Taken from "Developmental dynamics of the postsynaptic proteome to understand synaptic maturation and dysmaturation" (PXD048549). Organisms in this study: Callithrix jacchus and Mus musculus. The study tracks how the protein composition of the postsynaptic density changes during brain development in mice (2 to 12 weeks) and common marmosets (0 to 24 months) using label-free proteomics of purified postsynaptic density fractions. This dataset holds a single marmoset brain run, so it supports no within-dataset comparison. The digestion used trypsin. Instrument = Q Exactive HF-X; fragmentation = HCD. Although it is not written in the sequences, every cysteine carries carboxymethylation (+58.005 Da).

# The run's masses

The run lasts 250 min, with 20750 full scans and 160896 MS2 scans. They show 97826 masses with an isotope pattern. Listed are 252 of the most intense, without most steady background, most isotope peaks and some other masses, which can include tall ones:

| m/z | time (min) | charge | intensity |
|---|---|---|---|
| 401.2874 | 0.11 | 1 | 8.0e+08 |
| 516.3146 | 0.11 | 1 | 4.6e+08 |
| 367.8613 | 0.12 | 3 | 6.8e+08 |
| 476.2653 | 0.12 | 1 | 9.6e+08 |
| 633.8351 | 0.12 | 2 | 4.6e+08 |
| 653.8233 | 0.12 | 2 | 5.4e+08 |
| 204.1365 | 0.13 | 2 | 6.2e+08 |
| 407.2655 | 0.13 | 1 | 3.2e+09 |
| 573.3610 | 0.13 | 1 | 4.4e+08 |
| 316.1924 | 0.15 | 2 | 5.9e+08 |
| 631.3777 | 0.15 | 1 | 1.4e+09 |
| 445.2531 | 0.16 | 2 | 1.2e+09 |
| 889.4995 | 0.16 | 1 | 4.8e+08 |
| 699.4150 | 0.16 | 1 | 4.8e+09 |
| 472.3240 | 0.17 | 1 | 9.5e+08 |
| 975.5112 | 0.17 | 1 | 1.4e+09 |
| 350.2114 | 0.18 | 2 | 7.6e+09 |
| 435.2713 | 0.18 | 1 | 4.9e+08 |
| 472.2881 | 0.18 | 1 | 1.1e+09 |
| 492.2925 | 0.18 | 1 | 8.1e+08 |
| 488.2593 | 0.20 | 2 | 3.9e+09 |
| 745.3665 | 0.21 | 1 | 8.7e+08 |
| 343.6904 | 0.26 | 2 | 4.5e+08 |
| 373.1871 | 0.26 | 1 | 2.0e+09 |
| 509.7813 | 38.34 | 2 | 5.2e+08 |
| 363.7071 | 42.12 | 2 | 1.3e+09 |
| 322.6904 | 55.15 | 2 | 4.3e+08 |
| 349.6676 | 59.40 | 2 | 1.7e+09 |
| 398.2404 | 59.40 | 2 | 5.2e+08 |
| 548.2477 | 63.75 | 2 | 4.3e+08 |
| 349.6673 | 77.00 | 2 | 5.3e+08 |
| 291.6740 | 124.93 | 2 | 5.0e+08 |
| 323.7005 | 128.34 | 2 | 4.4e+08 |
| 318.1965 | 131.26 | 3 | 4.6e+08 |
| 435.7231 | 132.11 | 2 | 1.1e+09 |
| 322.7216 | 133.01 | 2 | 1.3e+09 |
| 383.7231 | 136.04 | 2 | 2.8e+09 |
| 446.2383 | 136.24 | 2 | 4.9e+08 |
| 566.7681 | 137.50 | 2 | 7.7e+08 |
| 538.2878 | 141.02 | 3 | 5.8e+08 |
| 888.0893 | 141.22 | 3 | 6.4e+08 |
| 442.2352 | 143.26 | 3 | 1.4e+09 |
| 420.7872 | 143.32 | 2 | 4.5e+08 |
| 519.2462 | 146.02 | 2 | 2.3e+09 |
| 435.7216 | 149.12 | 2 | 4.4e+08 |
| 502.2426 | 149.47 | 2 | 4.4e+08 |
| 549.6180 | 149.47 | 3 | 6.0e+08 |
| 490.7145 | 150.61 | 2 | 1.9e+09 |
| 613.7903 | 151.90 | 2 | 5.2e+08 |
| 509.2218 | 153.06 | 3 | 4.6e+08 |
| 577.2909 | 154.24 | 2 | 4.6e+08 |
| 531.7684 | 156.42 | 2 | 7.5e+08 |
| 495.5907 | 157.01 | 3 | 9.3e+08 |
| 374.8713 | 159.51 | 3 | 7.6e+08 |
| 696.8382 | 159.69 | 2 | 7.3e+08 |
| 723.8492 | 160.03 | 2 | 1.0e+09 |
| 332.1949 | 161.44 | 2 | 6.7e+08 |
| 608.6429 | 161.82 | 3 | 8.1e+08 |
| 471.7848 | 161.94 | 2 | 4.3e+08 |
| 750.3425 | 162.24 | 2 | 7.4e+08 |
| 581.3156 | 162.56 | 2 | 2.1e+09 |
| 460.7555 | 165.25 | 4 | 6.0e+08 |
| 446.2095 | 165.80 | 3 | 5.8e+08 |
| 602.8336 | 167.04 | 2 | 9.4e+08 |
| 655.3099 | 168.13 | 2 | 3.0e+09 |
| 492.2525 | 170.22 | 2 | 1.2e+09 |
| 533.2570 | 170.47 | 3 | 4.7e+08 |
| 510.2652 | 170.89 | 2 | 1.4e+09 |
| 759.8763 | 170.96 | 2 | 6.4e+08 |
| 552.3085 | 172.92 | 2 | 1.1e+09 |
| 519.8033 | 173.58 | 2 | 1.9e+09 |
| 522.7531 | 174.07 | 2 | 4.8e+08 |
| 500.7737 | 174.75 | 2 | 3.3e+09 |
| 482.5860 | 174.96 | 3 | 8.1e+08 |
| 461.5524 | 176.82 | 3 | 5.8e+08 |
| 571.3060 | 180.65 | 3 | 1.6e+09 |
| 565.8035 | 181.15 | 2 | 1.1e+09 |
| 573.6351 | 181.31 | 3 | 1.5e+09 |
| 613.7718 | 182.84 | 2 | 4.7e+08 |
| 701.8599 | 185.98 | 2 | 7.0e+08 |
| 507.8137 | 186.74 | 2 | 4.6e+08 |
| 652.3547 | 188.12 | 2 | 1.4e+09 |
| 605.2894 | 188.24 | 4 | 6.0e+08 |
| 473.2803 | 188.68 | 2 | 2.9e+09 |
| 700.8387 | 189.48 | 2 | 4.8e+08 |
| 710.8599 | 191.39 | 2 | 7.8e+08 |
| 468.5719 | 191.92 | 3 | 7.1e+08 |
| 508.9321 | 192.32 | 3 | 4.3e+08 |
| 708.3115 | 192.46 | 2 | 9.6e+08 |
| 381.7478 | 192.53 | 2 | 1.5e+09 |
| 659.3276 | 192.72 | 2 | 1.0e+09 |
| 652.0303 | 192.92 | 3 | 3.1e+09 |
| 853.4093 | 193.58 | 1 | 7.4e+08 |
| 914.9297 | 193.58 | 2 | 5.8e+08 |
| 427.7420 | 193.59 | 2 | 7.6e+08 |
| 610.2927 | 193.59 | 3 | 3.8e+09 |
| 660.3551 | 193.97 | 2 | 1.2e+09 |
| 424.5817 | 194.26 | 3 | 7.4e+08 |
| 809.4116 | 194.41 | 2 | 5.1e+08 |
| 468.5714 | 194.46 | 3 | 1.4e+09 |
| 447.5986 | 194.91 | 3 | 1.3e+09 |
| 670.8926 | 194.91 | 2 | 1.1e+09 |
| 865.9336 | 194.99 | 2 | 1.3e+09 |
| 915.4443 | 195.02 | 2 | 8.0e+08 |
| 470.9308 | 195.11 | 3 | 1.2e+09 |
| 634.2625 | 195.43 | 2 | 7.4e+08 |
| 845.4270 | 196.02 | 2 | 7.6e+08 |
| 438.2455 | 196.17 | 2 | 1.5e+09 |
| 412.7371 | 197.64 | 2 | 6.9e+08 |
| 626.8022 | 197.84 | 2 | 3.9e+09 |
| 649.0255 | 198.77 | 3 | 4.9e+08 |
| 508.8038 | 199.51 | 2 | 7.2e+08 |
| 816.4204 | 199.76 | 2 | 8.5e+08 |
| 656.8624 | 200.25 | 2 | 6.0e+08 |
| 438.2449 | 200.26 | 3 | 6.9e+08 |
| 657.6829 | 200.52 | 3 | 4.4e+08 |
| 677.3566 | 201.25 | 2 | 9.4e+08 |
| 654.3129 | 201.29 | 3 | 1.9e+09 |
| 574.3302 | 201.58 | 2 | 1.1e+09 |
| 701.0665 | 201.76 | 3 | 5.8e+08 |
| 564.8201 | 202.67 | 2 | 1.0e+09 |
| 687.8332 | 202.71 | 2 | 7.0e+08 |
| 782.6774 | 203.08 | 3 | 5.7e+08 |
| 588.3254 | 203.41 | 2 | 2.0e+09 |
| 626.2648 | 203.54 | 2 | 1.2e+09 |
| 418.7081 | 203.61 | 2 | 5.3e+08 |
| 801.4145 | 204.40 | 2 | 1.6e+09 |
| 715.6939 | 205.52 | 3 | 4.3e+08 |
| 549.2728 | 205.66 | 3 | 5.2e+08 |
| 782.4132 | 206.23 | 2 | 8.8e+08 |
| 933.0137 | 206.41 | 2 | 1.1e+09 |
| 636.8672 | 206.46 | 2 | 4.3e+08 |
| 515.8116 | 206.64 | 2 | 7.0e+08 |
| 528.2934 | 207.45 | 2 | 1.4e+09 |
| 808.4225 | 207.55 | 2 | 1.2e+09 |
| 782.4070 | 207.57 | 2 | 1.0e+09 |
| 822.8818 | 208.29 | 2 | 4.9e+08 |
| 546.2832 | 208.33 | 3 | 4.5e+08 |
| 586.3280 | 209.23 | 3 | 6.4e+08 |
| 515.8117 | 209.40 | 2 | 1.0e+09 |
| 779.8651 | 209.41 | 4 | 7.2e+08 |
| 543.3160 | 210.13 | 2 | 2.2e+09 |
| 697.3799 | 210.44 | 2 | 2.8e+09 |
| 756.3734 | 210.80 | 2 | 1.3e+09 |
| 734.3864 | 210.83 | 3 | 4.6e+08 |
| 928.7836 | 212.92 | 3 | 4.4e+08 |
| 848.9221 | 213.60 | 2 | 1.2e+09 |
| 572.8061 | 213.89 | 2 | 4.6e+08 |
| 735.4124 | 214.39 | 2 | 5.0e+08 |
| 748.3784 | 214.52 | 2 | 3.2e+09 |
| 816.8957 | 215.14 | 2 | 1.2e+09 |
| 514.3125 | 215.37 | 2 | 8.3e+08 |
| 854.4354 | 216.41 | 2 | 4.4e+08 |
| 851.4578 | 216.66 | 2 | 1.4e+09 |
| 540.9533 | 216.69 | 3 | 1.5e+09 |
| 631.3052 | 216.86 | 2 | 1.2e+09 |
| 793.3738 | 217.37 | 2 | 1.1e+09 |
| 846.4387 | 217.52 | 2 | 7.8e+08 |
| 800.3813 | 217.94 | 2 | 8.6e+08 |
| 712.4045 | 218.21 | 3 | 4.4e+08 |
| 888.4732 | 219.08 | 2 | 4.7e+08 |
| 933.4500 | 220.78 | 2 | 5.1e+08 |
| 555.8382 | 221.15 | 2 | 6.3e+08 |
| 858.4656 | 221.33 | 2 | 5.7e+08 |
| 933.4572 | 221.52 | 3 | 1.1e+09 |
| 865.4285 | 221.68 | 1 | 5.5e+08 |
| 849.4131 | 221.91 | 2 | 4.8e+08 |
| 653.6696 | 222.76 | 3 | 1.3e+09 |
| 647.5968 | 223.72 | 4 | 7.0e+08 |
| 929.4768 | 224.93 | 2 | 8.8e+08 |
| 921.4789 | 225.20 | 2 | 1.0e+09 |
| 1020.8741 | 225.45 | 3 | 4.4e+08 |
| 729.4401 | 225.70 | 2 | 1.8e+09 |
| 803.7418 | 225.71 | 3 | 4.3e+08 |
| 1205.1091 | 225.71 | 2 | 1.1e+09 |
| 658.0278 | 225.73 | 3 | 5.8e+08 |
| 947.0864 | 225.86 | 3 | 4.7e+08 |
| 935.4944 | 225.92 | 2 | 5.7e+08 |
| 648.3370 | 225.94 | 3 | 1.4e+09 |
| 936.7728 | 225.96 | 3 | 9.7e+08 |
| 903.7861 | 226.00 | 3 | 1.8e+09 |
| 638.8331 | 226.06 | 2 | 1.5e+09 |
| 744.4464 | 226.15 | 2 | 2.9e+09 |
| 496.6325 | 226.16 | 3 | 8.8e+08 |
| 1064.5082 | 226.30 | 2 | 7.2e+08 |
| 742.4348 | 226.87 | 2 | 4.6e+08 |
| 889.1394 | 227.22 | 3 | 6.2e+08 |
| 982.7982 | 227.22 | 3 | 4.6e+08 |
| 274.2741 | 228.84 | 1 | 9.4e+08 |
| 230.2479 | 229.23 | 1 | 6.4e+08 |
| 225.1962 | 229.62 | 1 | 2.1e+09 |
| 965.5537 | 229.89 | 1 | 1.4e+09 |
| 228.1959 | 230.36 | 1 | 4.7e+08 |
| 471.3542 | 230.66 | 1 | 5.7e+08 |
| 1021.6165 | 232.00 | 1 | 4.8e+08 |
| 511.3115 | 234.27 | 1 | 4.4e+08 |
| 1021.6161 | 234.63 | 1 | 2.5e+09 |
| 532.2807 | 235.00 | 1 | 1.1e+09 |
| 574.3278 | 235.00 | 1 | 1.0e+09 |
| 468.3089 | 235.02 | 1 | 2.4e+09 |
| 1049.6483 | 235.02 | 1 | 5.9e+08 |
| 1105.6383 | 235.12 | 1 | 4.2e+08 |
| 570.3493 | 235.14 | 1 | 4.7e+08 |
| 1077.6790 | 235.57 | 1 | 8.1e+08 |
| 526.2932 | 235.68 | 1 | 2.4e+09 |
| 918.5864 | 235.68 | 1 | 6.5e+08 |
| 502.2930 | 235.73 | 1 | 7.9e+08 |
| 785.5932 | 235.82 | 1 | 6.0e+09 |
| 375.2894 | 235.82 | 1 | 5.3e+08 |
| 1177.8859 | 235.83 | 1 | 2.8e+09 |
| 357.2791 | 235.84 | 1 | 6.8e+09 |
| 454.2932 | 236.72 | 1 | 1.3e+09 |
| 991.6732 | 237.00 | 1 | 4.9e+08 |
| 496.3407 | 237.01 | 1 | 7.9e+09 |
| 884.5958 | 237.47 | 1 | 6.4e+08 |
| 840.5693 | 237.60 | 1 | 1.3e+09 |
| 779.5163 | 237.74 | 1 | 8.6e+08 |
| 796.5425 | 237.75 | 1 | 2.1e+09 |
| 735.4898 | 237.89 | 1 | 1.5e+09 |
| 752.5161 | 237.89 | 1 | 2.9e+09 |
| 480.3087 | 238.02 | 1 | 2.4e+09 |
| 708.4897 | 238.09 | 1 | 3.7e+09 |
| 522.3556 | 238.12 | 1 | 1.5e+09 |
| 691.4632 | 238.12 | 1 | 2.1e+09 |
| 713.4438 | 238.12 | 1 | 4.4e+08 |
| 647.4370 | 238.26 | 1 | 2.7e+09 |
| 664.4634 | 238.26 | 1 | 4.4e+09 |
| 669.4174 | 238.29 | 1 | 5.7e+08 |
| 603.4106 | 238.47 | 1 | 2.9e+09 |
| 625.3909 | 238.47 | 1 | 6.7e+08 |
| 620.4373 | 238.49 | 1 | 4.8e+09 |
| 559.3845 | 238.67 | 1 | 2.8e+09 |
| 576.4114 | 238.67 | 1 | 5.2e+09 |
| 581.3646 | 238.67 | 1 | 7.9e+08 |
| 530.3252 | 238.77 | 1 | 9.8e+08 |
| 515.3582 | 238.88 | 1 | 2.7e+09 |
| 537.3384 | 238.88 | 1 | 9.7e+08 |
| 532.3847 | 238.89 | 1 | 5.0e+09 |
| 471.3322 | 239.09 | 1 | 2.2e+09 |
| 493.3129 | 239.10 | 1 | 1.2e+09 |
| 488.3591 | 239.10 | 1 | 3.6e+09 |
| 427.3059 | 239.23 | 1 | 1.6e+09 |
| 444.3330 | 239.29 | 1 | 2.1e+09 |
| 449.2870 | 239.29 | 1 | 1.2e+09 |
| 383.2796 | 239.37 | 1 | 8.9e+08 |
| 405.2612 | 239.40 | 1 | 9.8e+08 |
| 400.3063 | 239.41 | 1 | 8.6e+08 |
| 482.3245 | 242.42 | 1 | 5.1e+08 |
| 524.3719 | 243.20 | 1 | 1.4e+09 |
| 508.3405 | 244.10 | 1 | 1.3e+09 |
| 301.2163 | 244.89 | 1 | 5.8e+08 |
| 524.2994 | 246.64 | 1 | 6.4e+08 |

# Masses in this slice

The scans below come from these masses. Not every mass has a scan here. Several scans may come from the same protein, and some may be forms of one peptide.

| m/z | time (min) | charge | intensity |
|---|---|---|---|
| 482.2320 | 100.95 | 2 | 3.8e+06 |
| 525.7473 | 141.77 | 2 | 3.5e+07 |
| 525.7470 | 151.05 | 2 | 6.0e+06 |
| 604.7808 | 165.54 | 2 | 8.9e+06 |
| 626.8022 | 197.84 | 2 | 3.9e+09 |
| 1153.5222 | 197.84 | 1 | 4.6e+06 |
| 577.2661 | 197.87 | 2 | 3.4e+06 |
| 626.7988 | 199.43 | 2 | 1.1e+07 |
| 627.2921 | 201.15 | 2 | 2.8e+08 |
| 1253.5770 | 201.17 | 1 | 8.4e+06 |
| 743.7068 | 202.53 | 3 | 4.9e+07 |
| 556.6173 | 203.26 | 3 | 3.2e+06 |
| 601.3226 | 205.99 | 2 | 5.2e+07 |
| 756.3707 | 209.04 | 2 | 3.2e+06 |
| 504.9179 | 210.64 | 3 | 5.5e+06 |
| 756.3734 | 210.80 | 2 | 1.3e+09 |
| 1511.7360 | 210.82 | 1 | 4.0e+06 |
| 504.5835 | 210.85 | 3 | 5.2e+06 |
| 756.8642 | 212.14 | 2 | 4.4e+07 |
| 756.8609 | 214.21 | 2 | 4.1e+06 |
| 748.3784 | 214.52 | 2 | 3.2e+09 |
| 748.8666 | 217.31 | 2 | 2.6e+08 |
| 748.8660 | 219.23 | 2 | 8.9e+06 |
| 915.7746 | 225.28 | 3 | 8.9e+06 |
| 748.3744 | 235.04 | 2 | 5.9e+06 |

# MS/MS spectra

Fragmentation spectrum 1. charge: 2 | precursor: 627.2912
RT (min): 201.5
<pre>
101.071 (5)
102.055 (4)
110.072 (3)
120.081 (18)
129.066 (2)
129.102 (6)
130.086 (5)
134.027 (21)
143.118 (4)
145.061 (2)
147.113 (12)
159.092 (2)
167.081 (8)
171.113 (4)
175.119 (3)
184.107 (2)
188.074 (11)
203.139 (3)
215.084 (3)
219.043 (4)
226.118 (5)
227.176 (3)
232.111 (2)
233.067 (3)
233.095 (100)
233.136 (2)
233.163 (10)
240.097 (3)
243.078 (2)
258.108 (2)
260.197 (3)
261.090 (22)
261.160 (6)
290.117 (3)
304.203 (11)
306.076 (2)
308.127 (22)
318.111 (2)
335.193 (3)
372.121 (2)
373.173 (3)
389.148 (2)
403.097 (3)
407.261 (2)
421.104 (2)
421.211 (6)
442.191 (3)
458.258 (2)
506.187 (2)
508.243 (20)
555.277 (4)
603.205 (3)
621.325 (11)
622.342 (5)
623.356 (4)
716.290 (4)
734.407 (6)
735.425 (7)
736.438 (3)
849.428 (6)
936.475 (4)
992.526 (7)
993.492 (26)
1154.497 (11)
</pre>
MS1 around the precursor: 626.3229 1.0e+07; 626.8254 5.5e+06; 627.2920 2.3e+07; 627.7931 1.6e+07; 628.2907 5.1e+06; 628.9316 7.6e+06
Assignments: a2 = 233.095, y9 = 993.492, b2 = 261.090, y2 = 308.127, y4 = 508.243, y1 = 147.113, y10 = 1154.497, y5 = 621.325, y6 = 734.407, y1-H2O = 129.102, y3 = 421.211, y1-NH3 = 130.086, internal CG = 219.043, y8 = 936.475, internal LL = 227.176, a3 = 290.117, internal GSN(deam)L = 373.173, internal GS = 145.061, internal CGSN(deam) = 421.104, b3 = 318.111, b2-H2O = 243.078, internal CGS = 306.076
Sequence: VCGSN(deam)LLSICK (prob. 99%)
Source protein: Myelin proteolipid protein (PLP1, F7F5H2)

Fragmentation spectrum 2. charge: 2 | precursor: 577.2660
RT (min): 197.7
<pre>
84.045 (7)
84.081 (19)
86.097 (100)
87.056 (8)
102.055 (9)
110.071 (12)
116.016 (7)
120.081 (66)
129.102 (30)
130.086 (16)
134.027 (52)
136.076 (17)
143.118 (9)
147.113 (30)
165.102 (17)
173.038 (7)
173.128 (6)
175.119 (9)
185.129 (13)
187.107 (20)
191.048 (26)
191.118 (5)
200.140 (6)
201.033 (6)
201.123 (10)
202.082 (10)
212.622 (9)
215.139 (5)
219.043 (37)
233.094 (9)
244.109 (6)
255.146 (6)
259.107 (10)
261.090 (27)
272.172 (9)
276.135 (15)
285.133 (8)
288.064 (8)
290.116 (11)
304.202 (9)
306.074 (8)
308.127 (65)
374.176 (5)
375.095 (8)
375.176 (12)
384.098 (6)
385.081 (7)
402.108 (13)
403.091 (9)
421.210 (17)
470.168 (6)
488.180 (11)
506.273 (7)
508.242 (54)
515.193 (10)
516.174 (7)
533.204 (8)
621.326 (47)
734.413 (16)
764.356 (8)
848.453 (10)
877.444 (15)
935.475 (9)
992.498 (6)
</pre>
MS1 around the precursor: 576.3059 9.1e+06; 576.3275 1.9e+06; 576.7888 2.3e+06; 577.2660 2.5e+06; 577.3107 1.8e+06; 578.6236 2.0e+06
Compared with scan 1, the neutral mass is about 100.05 Da lighter. The peaks in common include scan 1's y1, y2, y3, y4, y5 and y6.
Assignments: imm L/I = 86.097, y2 = 308.127, y4 = 508.242, a1 = 134.027, y5 = 621.326, b2 = 219.043, y1-H2O = 129.102, y1 = 147.113, a2 = 191.048, imm K-NH3 = 84.081, y3 = 421.210, y6 = 734.413, y1-NH3 = 130.086, b4-H2O = 402.108, y2-H2O = 290.116, y7 = 848.453, internal LS = 201.123, b5-H2O = 515.193, internal SN = 202.082, b4-NH3 = 403.091, imm N = 87.056, b3-H2O = 288.064, b3 = 306.074, b5 = 533.204, b5-NH3 = 516.174, internal LS-CO = 173.128, b2-H2O = 201.033, y9 = 992.498
Sequence: CGSNLLSICK (prob. 99%)
Source protein: Myelin proteolipid protein (PLP1, F7F5H2)

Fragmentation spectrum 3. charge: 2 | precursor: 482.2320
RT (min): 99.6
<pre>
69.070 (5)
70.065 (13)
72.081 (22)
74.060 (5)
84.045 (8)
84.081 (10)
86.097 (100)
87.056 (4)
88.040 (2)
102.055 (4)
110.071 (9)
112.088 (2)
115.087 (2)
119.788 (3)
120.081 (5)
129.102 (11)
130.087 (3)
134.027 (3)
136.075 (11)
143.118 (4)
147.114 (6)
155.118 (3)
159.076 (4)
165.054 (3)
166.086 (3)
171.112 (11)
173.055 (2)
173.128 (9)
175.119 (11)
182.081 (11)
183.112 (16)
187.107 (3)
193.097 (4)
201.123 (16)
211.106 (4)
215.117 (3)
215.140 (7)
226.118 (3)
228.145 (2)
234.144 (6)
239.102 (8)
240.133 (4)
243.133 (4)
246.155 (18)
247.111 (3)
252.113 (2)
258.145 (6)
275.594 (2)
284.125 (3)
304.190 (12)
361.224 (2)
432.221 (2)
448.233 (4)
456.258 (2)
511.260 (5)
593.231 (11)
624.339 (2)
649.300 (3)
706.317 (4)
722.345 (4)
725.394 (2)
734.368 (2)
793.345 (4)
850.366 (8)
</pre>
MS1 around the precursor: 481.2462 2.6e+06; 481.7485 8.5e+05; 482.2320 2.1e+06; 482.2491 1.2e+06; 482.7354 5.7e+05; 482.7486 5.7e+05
Assignments: imm L/I = 86.097, y2 = 246.155, y1 = 175.119, b2 = 171.112, y5 = 593.231, y8 = 850.366, b3 = 258.145, a2 = 143.118, b3-H2O = 240.133, y7 = 793.345, y6 = 706.317, imm D = 88.040, y2-H2O = 228.145, y4 = 432.221, imm R-NH3 = 112.088
Sequence: IGSLCADAR (prob. 99%)
Source protein: Myelin proteolipid protein (PLP1, F7F5H2)

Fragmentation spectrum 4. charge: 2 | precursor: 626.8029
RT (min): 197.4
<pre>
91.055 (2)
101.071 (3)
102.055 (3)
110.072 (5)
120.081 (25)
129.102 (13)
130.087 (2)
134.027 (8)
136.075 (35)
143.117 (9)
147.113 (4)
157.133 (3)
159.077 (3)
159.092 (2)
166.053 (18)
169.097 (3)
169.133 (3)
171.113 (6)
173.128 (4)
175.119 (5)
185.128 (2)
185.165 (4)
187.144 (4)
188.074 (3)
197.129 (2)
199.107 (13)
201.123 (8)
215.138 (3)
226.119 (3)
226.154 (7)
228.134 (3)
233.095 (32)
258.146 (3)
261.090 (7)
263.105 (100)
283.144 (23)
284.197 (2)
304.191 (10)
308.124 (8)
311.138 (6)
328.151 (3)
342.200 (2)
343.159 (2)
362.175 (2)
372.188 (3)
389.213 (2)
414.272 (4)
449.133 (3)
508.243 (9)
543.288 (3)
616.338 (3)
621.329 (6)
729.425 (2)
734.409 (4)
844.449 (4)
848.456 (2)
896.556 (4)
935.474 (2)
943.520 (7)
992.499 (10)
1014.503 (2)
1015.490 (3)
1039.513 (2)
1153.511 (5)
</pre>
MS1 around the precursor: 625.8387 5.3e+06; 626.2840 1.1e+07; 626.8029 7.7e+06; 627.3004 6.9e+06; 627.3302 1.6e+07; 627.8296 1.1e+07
Compared with scan 1, this peptide measures about 0.98 Da lighter. The peaks in common include that scan's b2, y1, y2, y4, y5 and y6. Shifted by that mass: scan 1's y9 to 992.499, y10 to 1153.511.
Assignments: a2 = 233.095, y1-H2O = 129.102, y9 = 992.499, y4 = 508.243, y2 = 308.124, b2 = 261.090, y5 = 621.329, y10 = 1153.511, y1 = 147.113, y6 = 734.409, y7 = 848.456, y1-NH3 = 130.087, y8 = 935.474
Sequence: VCGSNLLSICK (prob. 90%)
Source protein: Myelin proteolipid protein (PLP1, F7F5H2)

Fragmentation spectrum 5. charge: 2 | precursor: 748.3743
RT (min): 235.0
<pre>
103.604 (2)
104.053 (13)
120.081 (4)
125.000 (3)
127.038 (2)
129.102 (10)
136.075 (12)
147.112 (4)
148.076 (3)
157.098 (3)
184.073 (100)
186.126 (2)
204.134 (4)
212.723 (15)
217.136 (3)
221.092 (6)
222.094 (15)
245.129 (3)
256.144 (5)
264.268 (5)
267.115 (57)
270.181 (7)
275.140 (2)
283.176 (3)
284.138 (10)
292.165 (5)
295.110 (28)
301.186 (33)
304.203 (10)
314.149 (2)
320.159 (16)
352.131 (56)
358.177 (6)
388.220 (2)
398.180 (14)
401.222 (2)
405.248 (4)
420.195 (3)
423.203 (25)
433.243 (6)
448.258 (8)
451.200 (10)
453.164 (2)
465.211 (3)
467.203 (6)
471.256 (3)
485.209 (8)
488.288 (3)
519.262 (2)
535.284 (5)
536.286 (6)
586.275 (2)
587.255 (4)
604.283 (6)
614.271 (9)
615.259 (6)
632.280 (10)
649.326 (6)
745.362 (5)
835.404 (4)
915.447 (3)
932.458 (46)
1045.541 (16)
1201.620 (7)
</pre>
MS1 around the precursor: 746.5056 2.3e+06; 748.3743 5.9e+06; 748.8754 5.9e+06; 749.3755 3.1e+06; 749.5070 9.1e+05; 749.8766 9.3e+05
Assignments: a2 = 267.115, b3 = 352.131, y8 = 932.458, y3 = 301.186, b2 = 295.110, a4 = 423.203, y9 = 1045.541, internal YGV = 320.159, internal PWN = 398.180, imm M = 104.053, imm Y = 136.075, internal PWNSF = 632.280, b4 = 451.200, internal PW = 284.138, y1-H2O = 129.102, y4 = 448.258, internal PWNS = 485.209, y11 = 1201.620, internal GVL = 270.181, internal YG = 221.092, y6 = 649.326, internal YGVL = 433.243, y5 = 535.284, internal PW-CO = 256.144, y2 = 204.134, imm F = 120.081, y7 = 835.404, y1 = 147.112, internal FP = 245.129, internal GV = 157.098, y3-H2O = 283.176
Sequence: MYGVLPWNSFPGK (prob. 99%)
Source protein: Myelin proteolipid protein (PLP1, F7F5H2)

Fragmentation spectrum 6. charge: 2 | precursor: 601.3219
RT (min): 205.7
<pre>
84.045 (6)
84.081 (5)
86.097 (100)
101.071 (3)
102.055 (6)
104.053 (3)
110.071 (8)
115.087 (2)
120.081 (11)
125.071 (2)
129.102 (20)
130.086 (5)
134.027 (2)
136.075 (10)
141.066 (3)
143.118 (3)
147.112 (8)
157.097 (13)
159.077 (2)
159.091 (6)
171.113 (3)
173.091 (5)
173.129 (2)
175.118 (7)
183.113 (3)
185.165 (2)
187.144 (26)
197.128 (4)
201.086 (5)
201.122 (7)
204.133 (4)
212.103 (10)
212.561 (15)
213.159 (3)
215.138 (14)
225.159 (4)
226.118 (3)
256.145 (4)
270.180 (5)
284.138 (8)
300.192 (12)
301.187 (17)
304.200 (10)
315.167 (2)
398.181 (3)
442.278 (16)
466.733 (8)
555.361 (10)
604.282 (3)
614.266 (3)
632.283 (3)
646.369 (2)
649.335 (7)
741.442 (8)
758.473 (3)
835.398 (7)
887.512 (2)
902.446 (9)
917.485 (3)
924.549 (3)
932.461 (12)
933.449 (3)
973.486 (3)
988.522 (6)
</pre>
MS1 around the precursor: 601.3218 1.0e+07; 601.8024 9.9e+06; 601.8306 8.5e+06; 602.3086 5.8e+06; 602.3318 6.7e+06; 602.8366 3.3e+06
Compared with scan 5, the neutral mass is about 294.10 Da lighter. The peaks in common include scan 5's y1, y2, y3, y6, y7 and y8. Moved by the same mass: that scan's b4 to 157.097 (b2 here).
Assignments: imm L/I = 86.097, a2 = 129.102, y3 = 301.187, b2 = 157.097, y8 = 932.461, imm F = 120.081, y8^2+ = 466.733, y1 = 147.112, internal PW = 284.138, y6 = 649.335, y7 = 835.398, imm W = 159.091, imm K-NH3 = 84.081, y1-NH3 = 130.086, b3 = 270.180, internal PW-CO = 256.145, y2 = 204.133, internal VL = 213.159, internal PWNSF = 632.283, internal PWN = 398.181, internal VL-CO = 185.165
Sequence: GVLPWNSFPGK (prob. 99%)
Source protein: Myelin proteolipid protein (PLP1, F7F5H2)

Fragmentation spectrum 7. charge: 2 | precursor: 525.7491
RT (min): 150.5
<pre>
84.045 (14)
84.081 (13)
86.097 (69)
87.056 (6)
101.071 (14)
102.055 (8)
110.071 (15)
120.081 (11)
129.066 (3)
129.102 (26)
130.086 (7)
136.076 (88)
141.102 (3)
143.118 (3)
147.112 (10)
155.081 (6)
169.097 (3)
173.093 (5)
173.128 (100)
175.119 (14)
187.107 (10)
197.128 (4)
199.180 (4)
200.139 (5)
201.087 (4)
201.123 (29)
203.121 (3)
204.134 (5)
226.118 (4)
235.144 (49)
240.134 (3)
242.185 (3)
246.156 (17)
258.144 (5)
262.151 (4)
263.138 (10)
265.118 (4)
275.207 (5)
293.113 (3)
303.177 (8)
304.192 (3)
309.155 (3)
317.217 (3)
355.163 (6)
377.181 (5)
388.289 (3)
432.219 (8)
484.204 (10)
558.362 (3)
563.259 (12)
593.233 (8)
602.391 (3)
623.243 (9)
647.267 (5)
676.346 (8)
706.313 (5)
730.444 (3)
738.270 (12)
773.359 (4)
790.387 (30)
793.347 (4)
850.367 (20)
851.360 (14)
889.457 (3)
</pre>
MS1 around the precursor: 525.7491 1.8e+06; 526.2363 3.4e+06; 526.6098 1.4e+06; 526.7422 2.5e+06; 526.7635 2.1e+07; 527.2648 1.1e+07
Compared with scan 3, this peptide measures about 87.03 Da heavier. Shared peaks include that scan's y1, y2, y4, y5, y6, y7 and y8. Shifted by that mass: that scan's b2 to 258.144 (b3 here).
Assignments: a2 = 173.128, imm L/I = 86.097, b2 = 201.123, y8 = 850.367, y2 = 246.156, y1 = 175.119, y5 = 593.233, y4 = 432.219, b3 = 258.144, y6 = 706.313, y7 = 793.347, b3-H2O = 240.134
Sequence: SIGSLCADAR (prob. 99%)
Source protein: Myelin proteolipid protein (PLP1, F7F5H2)

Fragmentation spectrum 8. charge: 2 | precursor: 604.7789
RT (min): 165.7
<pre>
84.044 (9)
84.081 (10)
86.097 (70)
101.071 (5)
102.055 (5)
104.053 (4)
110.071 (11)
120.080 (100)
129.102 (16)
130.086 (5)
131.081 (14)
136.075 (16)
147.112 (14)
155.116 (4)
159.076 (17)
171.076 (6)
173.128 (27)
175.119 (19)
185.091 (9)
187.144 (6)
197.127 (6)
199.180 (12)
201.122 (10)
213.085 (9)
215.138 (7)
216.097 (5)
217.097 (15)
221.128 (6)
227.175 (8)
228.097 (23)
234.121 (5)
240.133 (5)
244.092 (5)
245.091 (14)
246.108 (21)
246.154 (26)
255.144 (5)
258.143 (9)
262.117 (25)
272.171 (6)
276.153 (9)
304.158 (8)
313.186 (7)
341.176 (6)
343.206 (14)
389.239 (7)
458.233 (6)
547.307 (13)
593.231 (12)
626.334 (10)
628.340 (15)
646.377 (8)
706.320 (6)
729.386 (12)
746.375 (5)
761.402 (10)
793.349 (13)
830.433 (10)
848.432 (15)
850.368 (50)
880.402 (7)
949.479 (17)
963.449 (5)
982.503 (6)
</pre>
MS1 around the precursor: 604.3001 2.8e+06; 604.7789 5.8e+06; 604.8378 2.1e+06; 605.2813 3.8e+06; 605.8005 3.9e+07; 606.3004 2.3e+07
Compared with scan 7, this peptide measures about 158.06 Da heavier. Shared peaks include that scan's y1, y2, y5, y6, y7 and y8.
Assignments: imm L/I = 86.097, y8 = 850.368, y2 = 246.154, b3-H2O = 228.097, b3 = 246.108, y1 = 175.119, b2 = 159.076, a2 = 131.081, y7 = 793.349, y5 = 593.231, internal SIG = 258.143, b4-H2O = 341.176, y6 = 706.320, y9 = 963.449, internal SIG-H2O = 240.133
Sequence: SASIGSLCADAR (prob. 99%)
Source protein: Myelin proteolipid protein (PLP1, F7F5H2)

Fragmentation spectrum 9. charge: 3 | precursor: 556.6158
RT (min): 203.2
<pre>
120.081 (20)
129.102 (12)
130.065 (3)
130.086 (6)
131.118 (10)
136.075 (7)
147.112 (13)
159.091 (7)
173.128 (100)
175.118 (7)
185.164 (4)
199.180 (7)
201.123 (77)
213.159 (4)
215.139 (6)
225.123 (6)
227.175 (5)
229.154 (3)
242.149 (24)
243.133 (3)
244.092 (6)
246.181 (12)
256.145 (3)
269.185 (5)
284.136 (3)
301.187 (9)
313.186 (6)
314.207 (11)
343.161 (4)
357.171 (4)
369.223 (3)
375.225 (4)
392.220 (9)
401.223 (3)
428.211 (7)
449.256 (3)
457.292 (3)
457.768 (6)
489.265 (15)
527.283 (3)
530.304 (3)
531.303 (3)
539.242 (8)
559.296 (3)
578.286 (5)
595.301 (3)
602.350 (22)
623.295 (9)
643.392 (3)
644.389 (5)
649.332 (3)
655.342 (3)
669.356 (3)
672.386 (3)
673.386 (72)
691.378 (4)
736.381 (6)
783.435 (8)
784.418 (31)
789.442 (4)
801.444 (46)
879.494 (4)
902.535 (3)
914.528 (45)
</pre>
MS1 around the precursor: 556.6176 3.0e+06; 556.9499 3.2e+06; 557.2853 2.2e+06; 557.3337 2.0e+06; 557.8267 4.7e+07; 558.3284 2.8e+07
Assignments: imm F = 120.081, y1 = 147.112, y1-H2O = 129.102, b5 = 623.295, y3 = 301.187, imm W = 159.091, imm Y = 136.075, b6 = 736.381, y1-NH3 = 130.086, y6 = 649.332, a5 = 595.301, b6-CH4SO = 672.386, b5-CH4SO = 559.296
Sequence: RM(ox)YGVLPWNSFPGK (prob. 35%)
Source protein: Myelin proteolipid protein (PLP1, F7F5H2), if the peptide is right

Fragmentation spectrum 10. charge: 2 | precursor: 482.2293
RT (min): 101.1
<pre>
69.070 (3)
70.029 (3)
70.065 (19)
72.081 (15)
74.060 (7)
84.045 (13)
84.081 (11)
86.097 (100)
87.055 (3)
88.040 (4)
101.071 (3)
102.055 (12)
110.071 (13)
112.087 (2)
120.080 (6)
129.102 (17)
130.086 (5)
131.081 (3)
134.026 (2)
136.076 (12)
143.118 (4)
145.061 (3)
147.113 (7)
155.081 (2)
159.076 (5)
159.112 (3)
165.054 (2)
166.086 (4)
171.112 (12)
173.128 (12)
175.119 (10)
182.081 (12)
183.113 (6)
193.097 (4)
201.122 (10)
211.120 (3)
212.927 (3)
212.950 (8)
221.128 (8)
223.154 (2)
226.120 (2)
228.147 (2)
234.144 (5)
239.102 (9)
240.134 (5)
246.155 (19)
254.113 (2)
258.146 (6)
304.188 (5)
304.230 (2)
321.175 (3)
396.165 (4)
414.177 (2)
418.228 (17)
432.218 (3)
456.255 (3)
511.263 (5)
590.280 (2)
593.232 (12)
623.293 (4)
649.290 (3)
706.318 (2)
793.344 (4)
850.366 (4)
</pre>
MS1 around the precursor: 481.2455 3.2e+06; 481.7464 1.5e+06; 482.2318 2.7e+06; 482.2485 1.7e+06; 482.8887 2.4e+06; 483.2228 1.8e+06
Same precursor as scan 3. Recurring here: that scan's b3, y1, y2, y4, y5, y6, y7 and y8.
Assignments: imm L/I = 86.097, y2 = 246.155, y5 = 593.232, b2 = 171.112, y1 = 175.119, b3 = 258.146, b3-H2O = 240.134, imm D = 88.040, y8 = 850.366, a2 = 143.118, y7 = 793.344, y4 = 432.218, y2-H2O = 228.147, imm R-NH3 = 112.087, y6 = 706.318
Sequence: IGSLCADAR (prob. 99%)
Source protein: Myelin proteolipid protein (PLP1, F7F5H2)

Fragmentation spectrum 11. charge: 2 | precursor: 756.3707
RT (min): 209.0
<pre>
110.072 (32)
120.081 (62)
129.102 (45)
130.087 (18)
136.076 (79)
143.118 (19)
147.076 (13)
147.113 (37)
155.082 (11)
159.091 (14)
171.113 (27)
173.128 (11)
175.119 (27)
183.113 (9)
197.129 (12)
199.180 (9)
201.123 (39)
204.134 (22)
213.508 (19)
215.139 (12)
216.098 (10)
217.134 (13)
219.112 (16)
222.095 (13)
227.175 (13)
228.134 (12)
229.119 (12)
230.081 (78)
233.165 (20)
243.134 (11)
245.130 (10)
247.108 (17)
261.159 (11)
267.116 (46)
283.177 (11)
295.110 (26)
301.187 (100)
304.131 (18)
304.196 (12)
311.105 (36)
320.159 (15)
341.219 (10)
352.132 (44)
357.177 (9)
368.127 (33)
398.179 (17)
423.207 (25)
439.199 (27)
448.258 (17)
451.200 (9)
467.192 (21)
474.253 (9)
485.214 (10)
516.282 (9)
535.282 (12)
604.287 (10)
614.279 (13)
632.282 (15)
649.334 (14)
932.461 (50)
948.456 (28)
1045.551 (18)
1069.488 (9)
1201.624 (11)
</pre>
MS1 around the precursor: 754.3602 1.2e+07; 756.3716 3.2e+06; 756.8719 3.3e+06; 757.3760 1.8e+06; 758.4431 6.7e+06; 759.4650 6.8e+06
Compared with scan 5, this peptide measures about 15.99 Da heavier. Shared peaks include that scan's y2, y3, y4, y5, y6, y8, y9 and y11. Shifted by that mass: that scan's b2 to 311.105, b3 to 368.127, b4 to 467.192.
Assignments: y3 = 301.187, imm Y = 136.076, imm F = 120.081, y8 = 932.461, y1-H2O = 129.102, y1 = 147.113, b2 = 311.105, b3 = 368.127, a4 = 439.199, y2 = 204.134, b4 = 467.192, b3-CH4SO = 304.131, y9 = 1045.551, y1-NH3 = 130.087, b2-CH4SO = 247.108, internal PWN = 398.179, y4 = 448.258, internal YGV = 320.159, internal PWNSF = 632.282, y6 = 649.334, imm W = 159.091, y5 = 535.282, y3-H2O = 283.177, y11 = 1201.624, internal PWNS = 485.214, b5-CH4SO = 516.282
Sequence: M(ox)YGVLPWNSFPGK (prob. 99%)
Source protein: Myelin proteolipid protein (PLP1, F7F5H2)

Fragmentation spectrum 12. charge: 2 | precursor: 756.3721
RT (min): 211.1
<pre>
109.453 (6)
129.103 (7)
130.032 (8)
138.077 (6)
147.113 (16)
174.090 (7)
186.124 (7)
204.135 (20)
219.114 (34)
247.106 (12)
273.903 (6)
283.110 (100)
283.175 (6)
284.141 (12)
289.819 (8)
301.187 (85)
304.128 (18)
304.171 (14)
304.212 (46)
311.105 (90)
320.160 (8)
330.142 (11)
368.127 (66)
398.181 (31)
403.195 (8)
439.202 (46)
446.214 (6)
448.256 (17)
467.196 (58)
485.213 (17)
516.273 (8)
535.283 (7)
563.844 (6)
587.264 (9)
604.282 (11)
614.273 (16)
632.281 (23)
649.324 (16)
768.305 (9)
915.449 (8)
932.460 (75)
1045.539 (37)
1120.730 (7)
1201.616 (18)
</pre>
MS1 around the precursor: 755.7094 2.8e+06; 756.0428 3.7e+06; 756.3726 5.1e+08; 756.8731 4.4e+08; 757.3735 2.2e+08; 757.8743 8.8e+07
The same precursor as scan 11, but 2 min later. The peaks in common include scan 11's y2, y3, y4, y5, y6, y8, y9 and y11.
Assignments: a2 = 283.110, b2 = 311.105, y3 = 301.187, y8 = 932.460, b3 = 368.127, b4 = 467.196, a4 = 439.202, y9 = 1045.539, internal PWN = 398.181, internal PWNSF = 632.281, y2 = 204.135, b3-CH4SO = 304.128, y11 = 1201.616, y4 = 448.256, internal PWNS = 485.213, y1 = 147.113, y6 = 649.324, internal PW = 284.141, b2-CH4SO = 247.106, internal YGV = 320.160, y8-NH3 = 915.449, b4-CH4SO = 403.195, y2-H2O = 186.124, y1-H2O = 129.103, y5 = 535.283, y3-H2O = 283.175
Sequence: M(ox)YGVLPWNSFPGK (prob. 99%)
Source protein: Myelin proteolipid protein (PLP1, F7F5H2)

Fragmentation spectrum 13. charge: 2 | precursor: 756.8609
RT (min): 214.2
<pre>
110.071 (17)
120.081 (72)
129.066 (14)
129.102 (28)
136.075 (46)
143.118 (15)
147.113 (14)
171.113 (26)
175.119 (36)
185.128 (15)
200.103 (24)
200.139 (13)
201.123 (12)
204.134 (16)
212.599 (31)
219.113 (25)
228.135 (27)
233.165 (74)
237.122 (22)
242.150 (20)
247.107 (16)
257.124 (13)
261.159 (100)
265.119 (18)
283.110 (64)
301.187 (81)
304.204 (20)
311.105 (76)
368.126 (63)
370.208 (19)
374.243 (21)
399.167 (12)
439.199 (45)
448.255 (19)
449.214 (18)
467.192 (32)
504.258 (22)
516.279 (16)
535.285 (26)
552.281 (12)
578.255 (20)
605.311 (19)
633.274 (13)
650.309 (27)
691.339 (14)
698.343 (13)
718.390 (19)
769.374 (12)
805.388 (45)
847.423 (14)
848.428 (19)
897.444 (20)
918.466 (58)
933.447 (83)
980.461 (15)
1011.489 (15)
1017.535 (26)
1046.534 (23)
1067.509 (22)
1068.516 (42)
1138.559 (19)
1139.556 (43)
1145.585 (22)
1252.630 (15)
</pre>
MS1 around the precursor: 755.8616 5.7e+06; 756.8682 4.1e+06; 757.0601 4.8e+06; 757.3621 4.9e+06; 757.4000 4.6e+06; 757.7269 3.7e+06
Compared with scan 12, this peptide measures about 0.98 Da heavier. Recurring here: scan 12's b2, b3, b4, y1, y2, y3, y4 and y5. Moved by the same mass: that scan's y6 to 650.309, y8 to 933.447, y9 to 1046.534.
Assignments: y8 = 933.447, y3 = 301.187, b2 = 311.105, imm F = 120.081, a2 = 283.110, b3 = 368.126, imm Y = 136.075, a4 = 439.199, b4 = 467.192, y1-H2O = 129.102, y6 = 650.309, y5 = 535.285, y9 = 1046.534, y10 = 1145.585, y4 = 448.255, b5-CH4SO = 516.279, b2-CH4SO = 247.107, y2 = 204.134, y1 = 147.113, internal PWN(deam) = 399.167
Sequence: M(ox)YGVLPWN(deam)SFPGK (prob. 98%)
Source protein: Myelin proteolipid protein (PLP1, F7F5H2)

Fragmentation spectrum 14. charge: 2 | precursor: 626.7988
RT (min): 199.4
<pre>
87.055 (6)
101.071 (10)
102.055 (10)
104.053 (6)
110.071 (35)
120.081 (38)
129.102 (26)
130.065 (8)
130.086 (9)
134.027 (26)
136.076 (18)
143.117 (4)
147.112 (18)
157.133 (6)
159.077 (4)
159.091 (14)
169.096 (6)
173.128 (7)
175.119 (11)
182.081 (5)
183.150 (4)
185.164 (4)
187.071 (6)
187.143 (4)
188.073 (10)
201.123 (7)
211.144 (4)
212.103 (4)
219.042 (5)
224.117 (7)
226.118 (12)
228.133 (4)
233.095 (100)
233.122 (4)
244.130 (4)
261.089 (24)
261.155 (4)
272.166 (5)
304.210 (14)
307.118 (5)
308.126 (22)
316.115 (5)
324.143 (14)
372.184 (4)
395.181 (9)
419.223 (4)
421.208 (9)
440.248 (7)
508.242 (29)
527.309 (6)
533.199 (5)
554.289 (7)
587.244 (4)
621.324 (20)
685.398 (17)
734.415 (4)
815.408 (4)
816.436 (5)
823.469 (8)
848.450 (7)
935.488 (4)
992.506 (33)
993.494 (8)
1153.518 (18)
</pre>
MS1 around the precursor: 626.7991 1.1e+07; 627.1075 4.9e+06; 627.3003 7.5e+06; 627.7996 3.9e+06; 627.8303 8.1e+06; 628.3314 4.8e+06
Same precursor as scan 4, but 2 min later. Recurring here: that scan's y2, y4, y5, y6, y7, y8, y9 and y10.
Assignments: a2 = 233.095, y9 = 992.506, y4 = 508.242, y1-H2O = 129.102, b2 = 261.089, y2 = 308.126, y5 = 621.324, y1 = 147.112, y10 = 1153.518, y1-NH3 = 130.086, y3 = 421.208, y7 = 848.450, imm N = 87.055, y6 = 734.415, internal GSNL = 372.184, y8 = 935.488
Sequence: VCGSNLLSICK (prob. 99%)
Source protein: Myelin proteolipid protein (PLP1, F7F5H2)

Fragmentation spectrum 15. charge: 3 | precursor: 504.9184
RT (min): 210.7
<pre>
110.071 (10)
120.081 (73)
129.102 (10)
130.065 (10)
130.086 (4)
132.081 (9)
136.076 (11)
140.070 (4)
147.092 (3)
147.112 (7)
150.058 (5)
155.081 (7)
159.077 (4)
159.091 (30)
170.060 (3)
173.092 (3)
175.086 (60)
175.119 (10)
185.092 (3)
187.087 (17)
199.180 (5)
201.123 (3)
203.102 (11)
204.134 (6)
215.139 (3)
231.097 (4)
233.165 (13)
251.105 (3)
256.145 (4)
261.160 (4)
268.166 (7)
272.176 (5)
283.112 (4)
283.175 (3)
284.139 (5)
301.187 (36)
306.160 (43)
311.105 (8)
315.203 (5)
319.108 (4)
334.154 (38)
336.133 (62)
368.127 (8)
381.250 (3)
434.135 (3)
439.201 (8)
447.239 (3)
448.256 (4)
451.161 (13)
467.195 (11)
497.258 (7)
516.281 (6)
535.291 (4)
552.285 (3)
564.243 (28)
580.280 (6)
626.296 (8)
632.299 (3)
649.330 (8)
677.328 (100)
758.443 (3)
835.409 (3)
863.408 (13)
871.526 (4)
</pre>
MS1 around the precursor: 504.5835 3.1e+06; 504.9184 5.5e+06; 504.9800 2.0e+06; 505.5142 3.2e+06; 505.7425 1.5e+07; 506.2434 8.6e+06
Assignments: b6 = 677.328, imm F = 120.081, y3 = 301.187, imm W = 159.091, b7 = 863.408, b4 = 467.195, imm Y = 136.076, y1-H2O = 129.102, a4 = 439.201, b2 = 311.105, y6 = 649.330, b3 = 368.127, y1 = 147.112, internal PG = 155.081, b5 = 580.280, y2 = 204.134, b5-CH4SO = 516.281, internal PW = 284.139, y5 = 535.291, y1-NH3 = 130.086, a2 = 283.112, y4 = 448.256, internal PW-CO = 256.145, y6-NH3 = 632.299, y7 = 835.409, y3-H2O = 283.175, a5 = 552.285
Sequence: M(ox)YGVLPWNSFPGK picked at isotope +1 (prob. 99%)
Source protein: Myelin proteolipid protein (PLP1, F7F5H2)

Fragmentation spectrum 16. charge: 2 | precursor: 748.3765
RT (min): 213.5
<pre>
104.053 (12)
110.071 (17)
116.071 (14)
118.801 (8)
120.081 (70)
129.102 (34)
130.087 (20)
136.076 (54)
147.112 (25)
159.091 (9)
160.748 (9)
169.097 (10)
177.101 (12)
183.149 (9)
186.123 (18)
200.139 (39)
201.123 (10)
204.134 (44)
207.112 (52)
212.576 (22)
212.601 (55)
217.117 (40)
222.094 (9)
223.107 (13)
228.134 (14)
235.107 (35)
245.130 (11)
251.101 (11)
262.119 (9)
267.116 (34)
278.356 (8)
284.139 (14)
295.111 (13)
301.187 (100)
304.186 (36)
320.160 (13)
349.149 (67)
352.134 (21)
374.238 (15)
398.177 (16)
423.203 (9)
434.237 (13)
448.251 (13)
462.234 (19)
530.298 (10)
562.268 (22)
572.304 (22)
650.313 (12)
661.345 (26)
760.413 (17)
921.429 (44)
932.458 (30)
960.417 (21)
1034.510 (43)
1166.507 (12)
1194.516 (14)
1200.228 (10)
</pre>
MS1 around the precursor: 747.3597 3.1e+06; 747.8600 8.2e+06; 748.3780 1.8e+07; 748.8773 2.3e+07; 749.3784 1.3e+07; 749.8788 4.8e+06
Same precursor as scan 5, but 22 min earlier. Recurring here: scan 5's b2, b3, y1, y2, y3, y4 and y8.
Assignments: y3 = 301.187, imm F = 120.081, internal NSF = 349.149, imm Y = 136.076, y2 = 204.134, a2 = 267.116, y1-H2O = 129.102, y8 = 932.458, b6 = 661.345, y1 = 147.112, b3 = 352.134, y1-NH3 = 130.087, y2-H2O = 186.123, b2 = 295.111, y4 = 448.251, internal YGV = 320.160, imm M = 104.053, imm W = 159.091
Sequence: MYGVLPWNSFPGK (prob. 99%)
Source protein: Myelin proteolipid protein (PLP1, F7F5H2)

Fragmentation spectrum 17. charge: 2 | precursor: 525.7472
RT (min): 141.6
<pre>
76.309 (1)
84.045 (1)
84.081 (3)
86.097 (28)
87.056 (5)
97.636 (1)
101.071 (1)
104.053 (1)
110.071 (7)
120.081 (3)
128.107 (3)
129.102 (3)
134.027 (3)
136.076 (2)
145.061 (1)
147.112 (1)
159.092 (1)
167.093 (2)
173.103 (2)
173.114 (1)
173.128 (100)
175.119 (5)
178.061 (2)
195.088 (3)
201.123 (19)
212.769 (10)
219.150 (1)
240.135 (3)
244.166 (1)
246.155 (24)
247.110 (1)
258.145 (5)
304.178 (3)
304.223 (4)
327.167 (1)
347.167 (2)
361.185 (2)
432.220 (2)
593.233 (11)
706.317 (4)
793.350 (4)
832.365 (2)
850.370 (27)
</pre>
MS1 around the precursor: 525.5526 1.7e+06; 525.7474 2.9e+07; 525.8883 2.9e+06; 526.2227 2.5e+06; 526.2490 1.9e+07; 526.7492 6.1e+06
Same precursor as scan 7, but 9 min earlier. The peaks in common include that scan's b3, y1, y2, y4, y5, y6, y7 and y8.
Assignments: a2 = 173.128, imm L/I = 86.097, y8 = 850.370, y2 = 246.155, b2 = 201.123, y5 = 593.233, y1 = 175.119, b3 = 258.145, y6 = 706.317, y7 = 793.350, b3-H2O = 240.135, y4 = 432.220, y8-H2O = 832.365, y3 = 361.185, b4-H2O = 327.167, internal GS = 145.061
Sequence: SIGSLCADAR (prob. 99%)
Source protein: Myelin proteolipid protein (PLP1, F7F5H2)

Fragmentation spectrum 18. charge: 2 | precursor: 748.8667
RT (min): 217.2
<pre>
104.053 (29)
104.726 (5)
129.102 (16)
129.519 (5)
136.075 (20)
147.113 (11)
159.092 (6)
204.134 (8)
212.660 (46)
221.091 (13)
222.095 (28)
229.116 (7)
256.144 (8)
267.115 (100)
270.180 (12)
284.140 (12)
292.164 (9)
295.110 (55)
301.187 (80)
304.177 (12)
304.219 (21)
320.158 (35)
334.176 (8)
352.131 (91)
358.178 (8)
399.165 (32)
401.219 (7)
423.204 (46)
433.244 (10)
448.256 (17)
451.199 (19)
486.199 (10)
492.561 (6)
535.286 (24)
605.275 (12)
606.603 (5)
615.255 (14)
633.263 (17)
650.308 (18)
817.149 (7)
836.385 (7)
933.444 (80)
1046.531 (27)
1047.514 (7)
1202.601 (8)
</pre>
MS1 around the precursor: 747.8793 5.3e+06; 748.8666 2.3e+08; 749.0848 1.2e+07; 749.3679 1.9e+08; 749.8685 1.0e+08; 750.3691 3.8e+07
Compared with scan 16, the neutral mass is about 0.98 Da heavier. Shared peaks include scan 16's b2, b3, y1, y2, y3 and y4. Moved by the same mass: that scan's y8 to 933.444.
Assignments: a2 = 267.115, b3 = 352.131, y3 = 301.187, y8 = 933.444, b2 = 295.110, a4 = 423.204, internal YGV = 320.158, internal PWN(deam) = 399.165, imm M = 104.053, y9 = 1046.531, y5 = 535.286, imm Y = 136.075, b4 = 451.199, y6 = 650.308, y4 = 448.256, internal PWN(deam)SF = 633.263, y1-H2O = 129.102, internal YG = 221.091, internal GVL = 270.180, internal PW = 284.140, y1 = 147.113, internal YGVL = 433.244, internal PWN(deam)S = 486.199, internal PW-CO = 256.144, y11 = 1202.601, y2 = 204.134, y7 = 836.385, imm W = 159.092
Sequence: MYGVLPWN(deam)SFPGK (prob. 99%)
Source protein: Myelin proteolipid protein (PLP1, F7F5H2)

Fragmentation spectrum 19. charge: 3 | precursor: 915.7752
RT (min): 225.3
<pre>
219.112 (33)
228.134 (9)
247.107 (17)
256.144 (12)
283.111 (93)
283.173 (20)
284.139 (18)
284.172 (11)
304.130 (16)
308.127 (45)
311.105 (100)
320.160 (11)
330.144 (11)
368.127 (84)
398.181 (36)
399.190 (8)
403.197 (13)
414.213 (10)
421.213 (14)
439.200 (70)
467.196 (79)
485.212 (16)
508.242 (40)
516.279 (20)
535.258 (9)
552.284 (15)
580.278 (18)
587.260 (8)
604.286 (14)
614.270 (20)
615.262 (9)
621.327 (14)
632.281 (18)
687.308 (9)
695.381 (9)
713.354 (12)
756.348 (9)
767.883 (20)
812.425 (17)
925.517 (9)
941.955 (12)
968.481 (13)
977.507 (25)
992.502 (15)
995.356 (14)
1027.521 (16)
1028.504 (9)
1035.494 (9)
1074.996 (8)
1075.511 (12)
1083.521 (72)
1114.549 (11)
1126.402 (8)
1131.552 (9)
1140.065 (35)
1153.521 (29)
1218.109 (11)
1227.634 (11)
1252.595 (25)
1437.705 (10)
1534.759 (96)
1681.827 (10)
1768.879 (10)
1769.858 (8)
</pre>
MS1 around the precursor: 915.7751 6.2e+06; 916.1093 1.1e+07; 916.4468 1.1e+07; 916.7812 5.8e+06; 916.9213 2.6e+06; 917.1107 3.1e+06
Against scan 12, this peptide measures about 1233.57 Da heavier. Recurring here: that scan's b2, b3 and b4. Shifted by that mass: scan 12's y2 to 1437.705 (y13 here), y3 to 1534.759 (y14 here), y4 to 1681.827 (y15 here).
Assignments: b2 = 311.105, y14 = 1534.759, a2 = 283.111, b3 = 368.127, b4 = 467.196, y19^2+ = 1083.521, a4 = 439.200, y2 = 308.127, y4 = 508.242, internal PWN = 398.181, y20^2+ = 1140.065, y10 = 1153.521, y11 = 1252.595, b5-CH4SO = 516.279, y14^2+ = 767.883, internal PWNSF = 632.281, b5 = 580.278, internal PW = 284.139, b2-CH4SO = 247.107, internal PWNS = 485.212, b3-CH4SO = 304.130, y9 = 992.502, a5 = 552.284, y3 = 421.213, y5 = 621.327, b4-CH4SO = 403.197, internal PW-CO = 256.144, y17^2+ = 941.955, internal YGV = 320.160, y22^2+ = 1218.109, y13 = 1437.705, y15 = 1681.827, internal NL = 228.134, y20-NH3^2+ = 1131.552
Sequence: M(ox)YGVLPWNSFPGKVCGSNLLSICK (prob. 99%)
Source protein: Myelin proteolipid protein (PLP1, F7F5H2)

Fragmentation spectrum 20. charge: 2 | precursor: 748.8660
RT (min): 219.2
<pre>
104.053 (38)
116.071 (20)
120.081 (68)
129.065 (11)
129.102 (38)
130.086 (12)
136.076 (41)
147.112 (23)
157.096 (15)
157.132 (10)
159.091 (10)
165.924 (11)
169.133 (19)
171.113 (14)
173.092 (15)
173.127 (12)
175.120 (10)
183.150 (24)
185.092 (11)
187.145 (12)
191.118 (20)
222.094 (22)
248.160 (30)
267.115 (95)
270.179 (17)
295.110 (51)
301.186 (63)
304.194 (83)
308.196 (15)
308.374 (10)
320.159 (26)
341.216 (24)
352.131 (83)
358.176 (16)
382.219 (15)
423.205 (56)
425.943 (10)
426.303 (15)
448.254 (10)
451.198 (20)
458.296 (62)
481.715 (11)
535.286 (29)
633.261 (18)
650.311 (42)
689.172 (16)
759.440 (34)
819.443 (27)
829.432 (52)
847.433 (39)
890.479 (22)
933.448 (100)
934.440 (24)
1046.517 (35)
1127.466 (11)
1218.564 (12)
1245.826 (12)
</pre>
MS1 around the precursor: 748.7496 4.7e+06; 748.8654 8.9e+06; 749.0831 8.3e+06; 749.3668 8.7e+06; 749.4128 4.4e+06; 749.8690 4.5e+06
Same precursor as scan 18, but 2 min later. The peaks in common include scan 18's b4, y1, y3, y4, y5, y6, y8 and y9.
Assignments: y8 = 933.448, a2 = 267.115, b3 = 352.131, imm F = 120.081, y3 = 301.186, a4 = 423.205, b2 = 295.110, y6 = 650.311, imm Y = 136.076, imm M = 104.053, y1-H2O = 129.102, y9 = 1046.517, y5 = 535.286, internal YGV = 320.159, y1 = 147.112, b4 = 451.198, internal PWN(deam)SF = 633.261, internal GVL = 270.179, internal GV = 157.096, y1-NH3 = 130.086, y4 = 448.254, imm W = 159.091
Sequence: MYGVLPWN(deam)SFPGK (prob. 99%)
Source protein: Myelin proteolipid protein (PLP1, F7F5H2)

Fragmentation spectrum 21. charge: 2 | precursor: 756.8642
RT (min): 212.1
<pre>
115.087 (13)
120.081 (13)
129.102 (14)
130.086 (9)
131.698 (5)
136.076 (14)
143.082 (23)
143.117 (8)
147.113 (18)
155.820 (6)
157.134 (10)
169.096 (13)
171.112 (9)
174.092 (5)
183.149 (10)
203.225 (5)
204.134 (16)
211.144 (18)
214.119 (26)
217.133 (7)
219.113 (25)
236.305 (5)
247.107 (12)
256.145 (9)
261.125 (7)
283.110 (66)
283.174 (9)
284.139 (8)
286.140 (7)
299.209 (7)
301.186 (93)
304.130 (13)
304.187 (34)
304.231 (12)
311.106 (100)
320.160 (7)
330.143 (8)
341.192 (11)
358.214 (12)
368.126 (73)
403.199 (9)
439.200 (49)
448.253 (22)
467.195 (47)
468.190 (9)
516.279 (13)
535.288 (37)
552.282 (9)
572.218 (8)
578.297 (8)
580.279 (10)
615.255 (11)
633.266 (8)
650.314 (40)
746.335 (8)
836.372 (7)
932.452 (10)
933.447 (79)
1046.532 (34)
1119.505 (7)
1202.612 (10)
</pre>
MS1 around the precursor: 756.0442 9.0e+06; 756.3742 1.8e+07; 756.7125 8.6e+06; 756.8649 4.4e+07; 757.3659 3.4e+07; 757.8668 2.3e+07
The same precursor as scan 13, but 2 min earlier. Shared peaks include scan 13's y1, y2, y3, y4, y5, y6, y8 and y9.
Assignments: b2 = 311.106, y3 = 301.186, y8 = 933.447, b3 = 368.126, a2 = 283.110, a4 = 439.200, b4 = 467.195, y6 = 650.314, y5 = 535.288, y9 = 1046.532, y4 = 448.253, internal LP = 211.144, y1 = 147.113, y2 = 204.134, y1-H2O = 129.102, imm Y = 136.076, b3-CH4SO = 304.130, imm F = 120.081, b5-CH4SO = 516.279, b2-CH4SO = 247.107, y11 = 1202.612, internal LP-CO = 183.149, b5 = 580.279, y1-NH3 = 130.086, y3-H2O = 283.174, a5 = 552.282, internal PW-CO = 256.145, b4-CH4SO = 403.199, internal PW = 284.139, internal PWN(deam)SF = 633.266, internal YGV = 320.160
Sequence: M(ox)YGVLPWN(deam)SFPGK (prob. 99%)
Source protein: Myelin proteolipid protein (PLP1, F7F5H2)

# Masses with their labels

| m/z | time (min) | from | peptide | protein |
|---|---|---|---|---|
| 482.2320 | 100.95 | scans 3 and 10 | IGSLCADAR | PLP1 |
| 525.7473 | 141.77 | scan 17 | SIGSLCADAR | PLP1 |
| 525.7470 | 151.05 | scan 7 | SIGSLCADAR | PLP1 |
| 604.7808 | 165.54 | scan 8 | SASIGSLCADAR | PLP1 |
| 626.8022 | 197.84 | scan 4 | VCGSNLLSICK | PLP1 |
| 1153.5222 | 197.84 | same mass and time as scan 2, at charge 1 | CGSNLLSICK | PLP1 |
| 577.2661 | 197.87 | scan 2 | CGSNLLSICK | PLP1 |
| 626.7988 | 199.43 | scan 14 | VCGSNLLSICK | PLP1 |
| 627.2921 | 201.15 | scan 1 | VCGSN(deam)LLSICK | PLP1 |
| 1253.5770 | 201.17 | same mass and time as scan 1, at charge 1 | VCGSN(deam)LLSICK | PLP1 |
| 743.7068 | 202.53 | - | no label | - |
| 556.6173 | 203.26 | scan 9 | RM(ox)YGVLPWNSFPGK (only a guess) | PLP1, if the peptide is right |
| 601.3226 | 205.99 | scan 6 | GVLPWNSFPGK | PLP1 |
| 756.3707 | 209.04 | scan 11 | M(ox)YGVLPWNSFPGK | PLP1 |
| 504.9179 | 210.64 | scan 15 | M(ox)YGVLPWNSFPGK picked at isotope +1 | PLP1 |
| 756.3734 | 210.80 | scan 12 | M(ox)YGVLPWNSFPGK | PLP1 |
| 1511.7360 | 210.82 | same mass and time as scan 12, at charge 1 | M(ox)YGVLPWNSFPGK | PLP1 |
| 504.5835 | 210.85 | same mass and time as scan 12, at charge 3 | M(ox)YGVLPWNSFPGK | PLP1 |
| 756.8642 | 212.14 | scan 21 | M(ox)YGVLPWN(deam)SFPGK | PLP1 |
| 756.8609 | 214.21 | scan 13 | M(ox)YGVLPWN(deam)SFPGK | PLP1 |
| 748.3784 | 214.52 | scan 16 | MYGVLPWNSFPGK | PLP1 |
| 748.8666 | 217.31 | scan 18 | MYGVLPWN(deam)SFPGK | PLP1 |
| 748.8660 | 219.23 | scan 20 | MYGVLPWN(deam)SFPGK | PLP1 |
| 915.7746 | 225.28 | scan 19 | M(ox)YGVLPWNSFPGKVCGSNLLSICK | PLP1 |
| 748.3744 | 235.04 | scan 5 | MYGVLPWNSFPGK | PLP1 |

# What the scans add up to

- Scans 1, 2, 3, 4, 5, 6, 7, 8, 10, 11, 12, 13, 14, 15, 16, 17, 18, 19, 20 and 21: 8 peptides of Myelin proteolipid protein (PLP1, F7F5H2). These scans cover residues 194-229 of its 277 residues. Scan 9 may belong here too.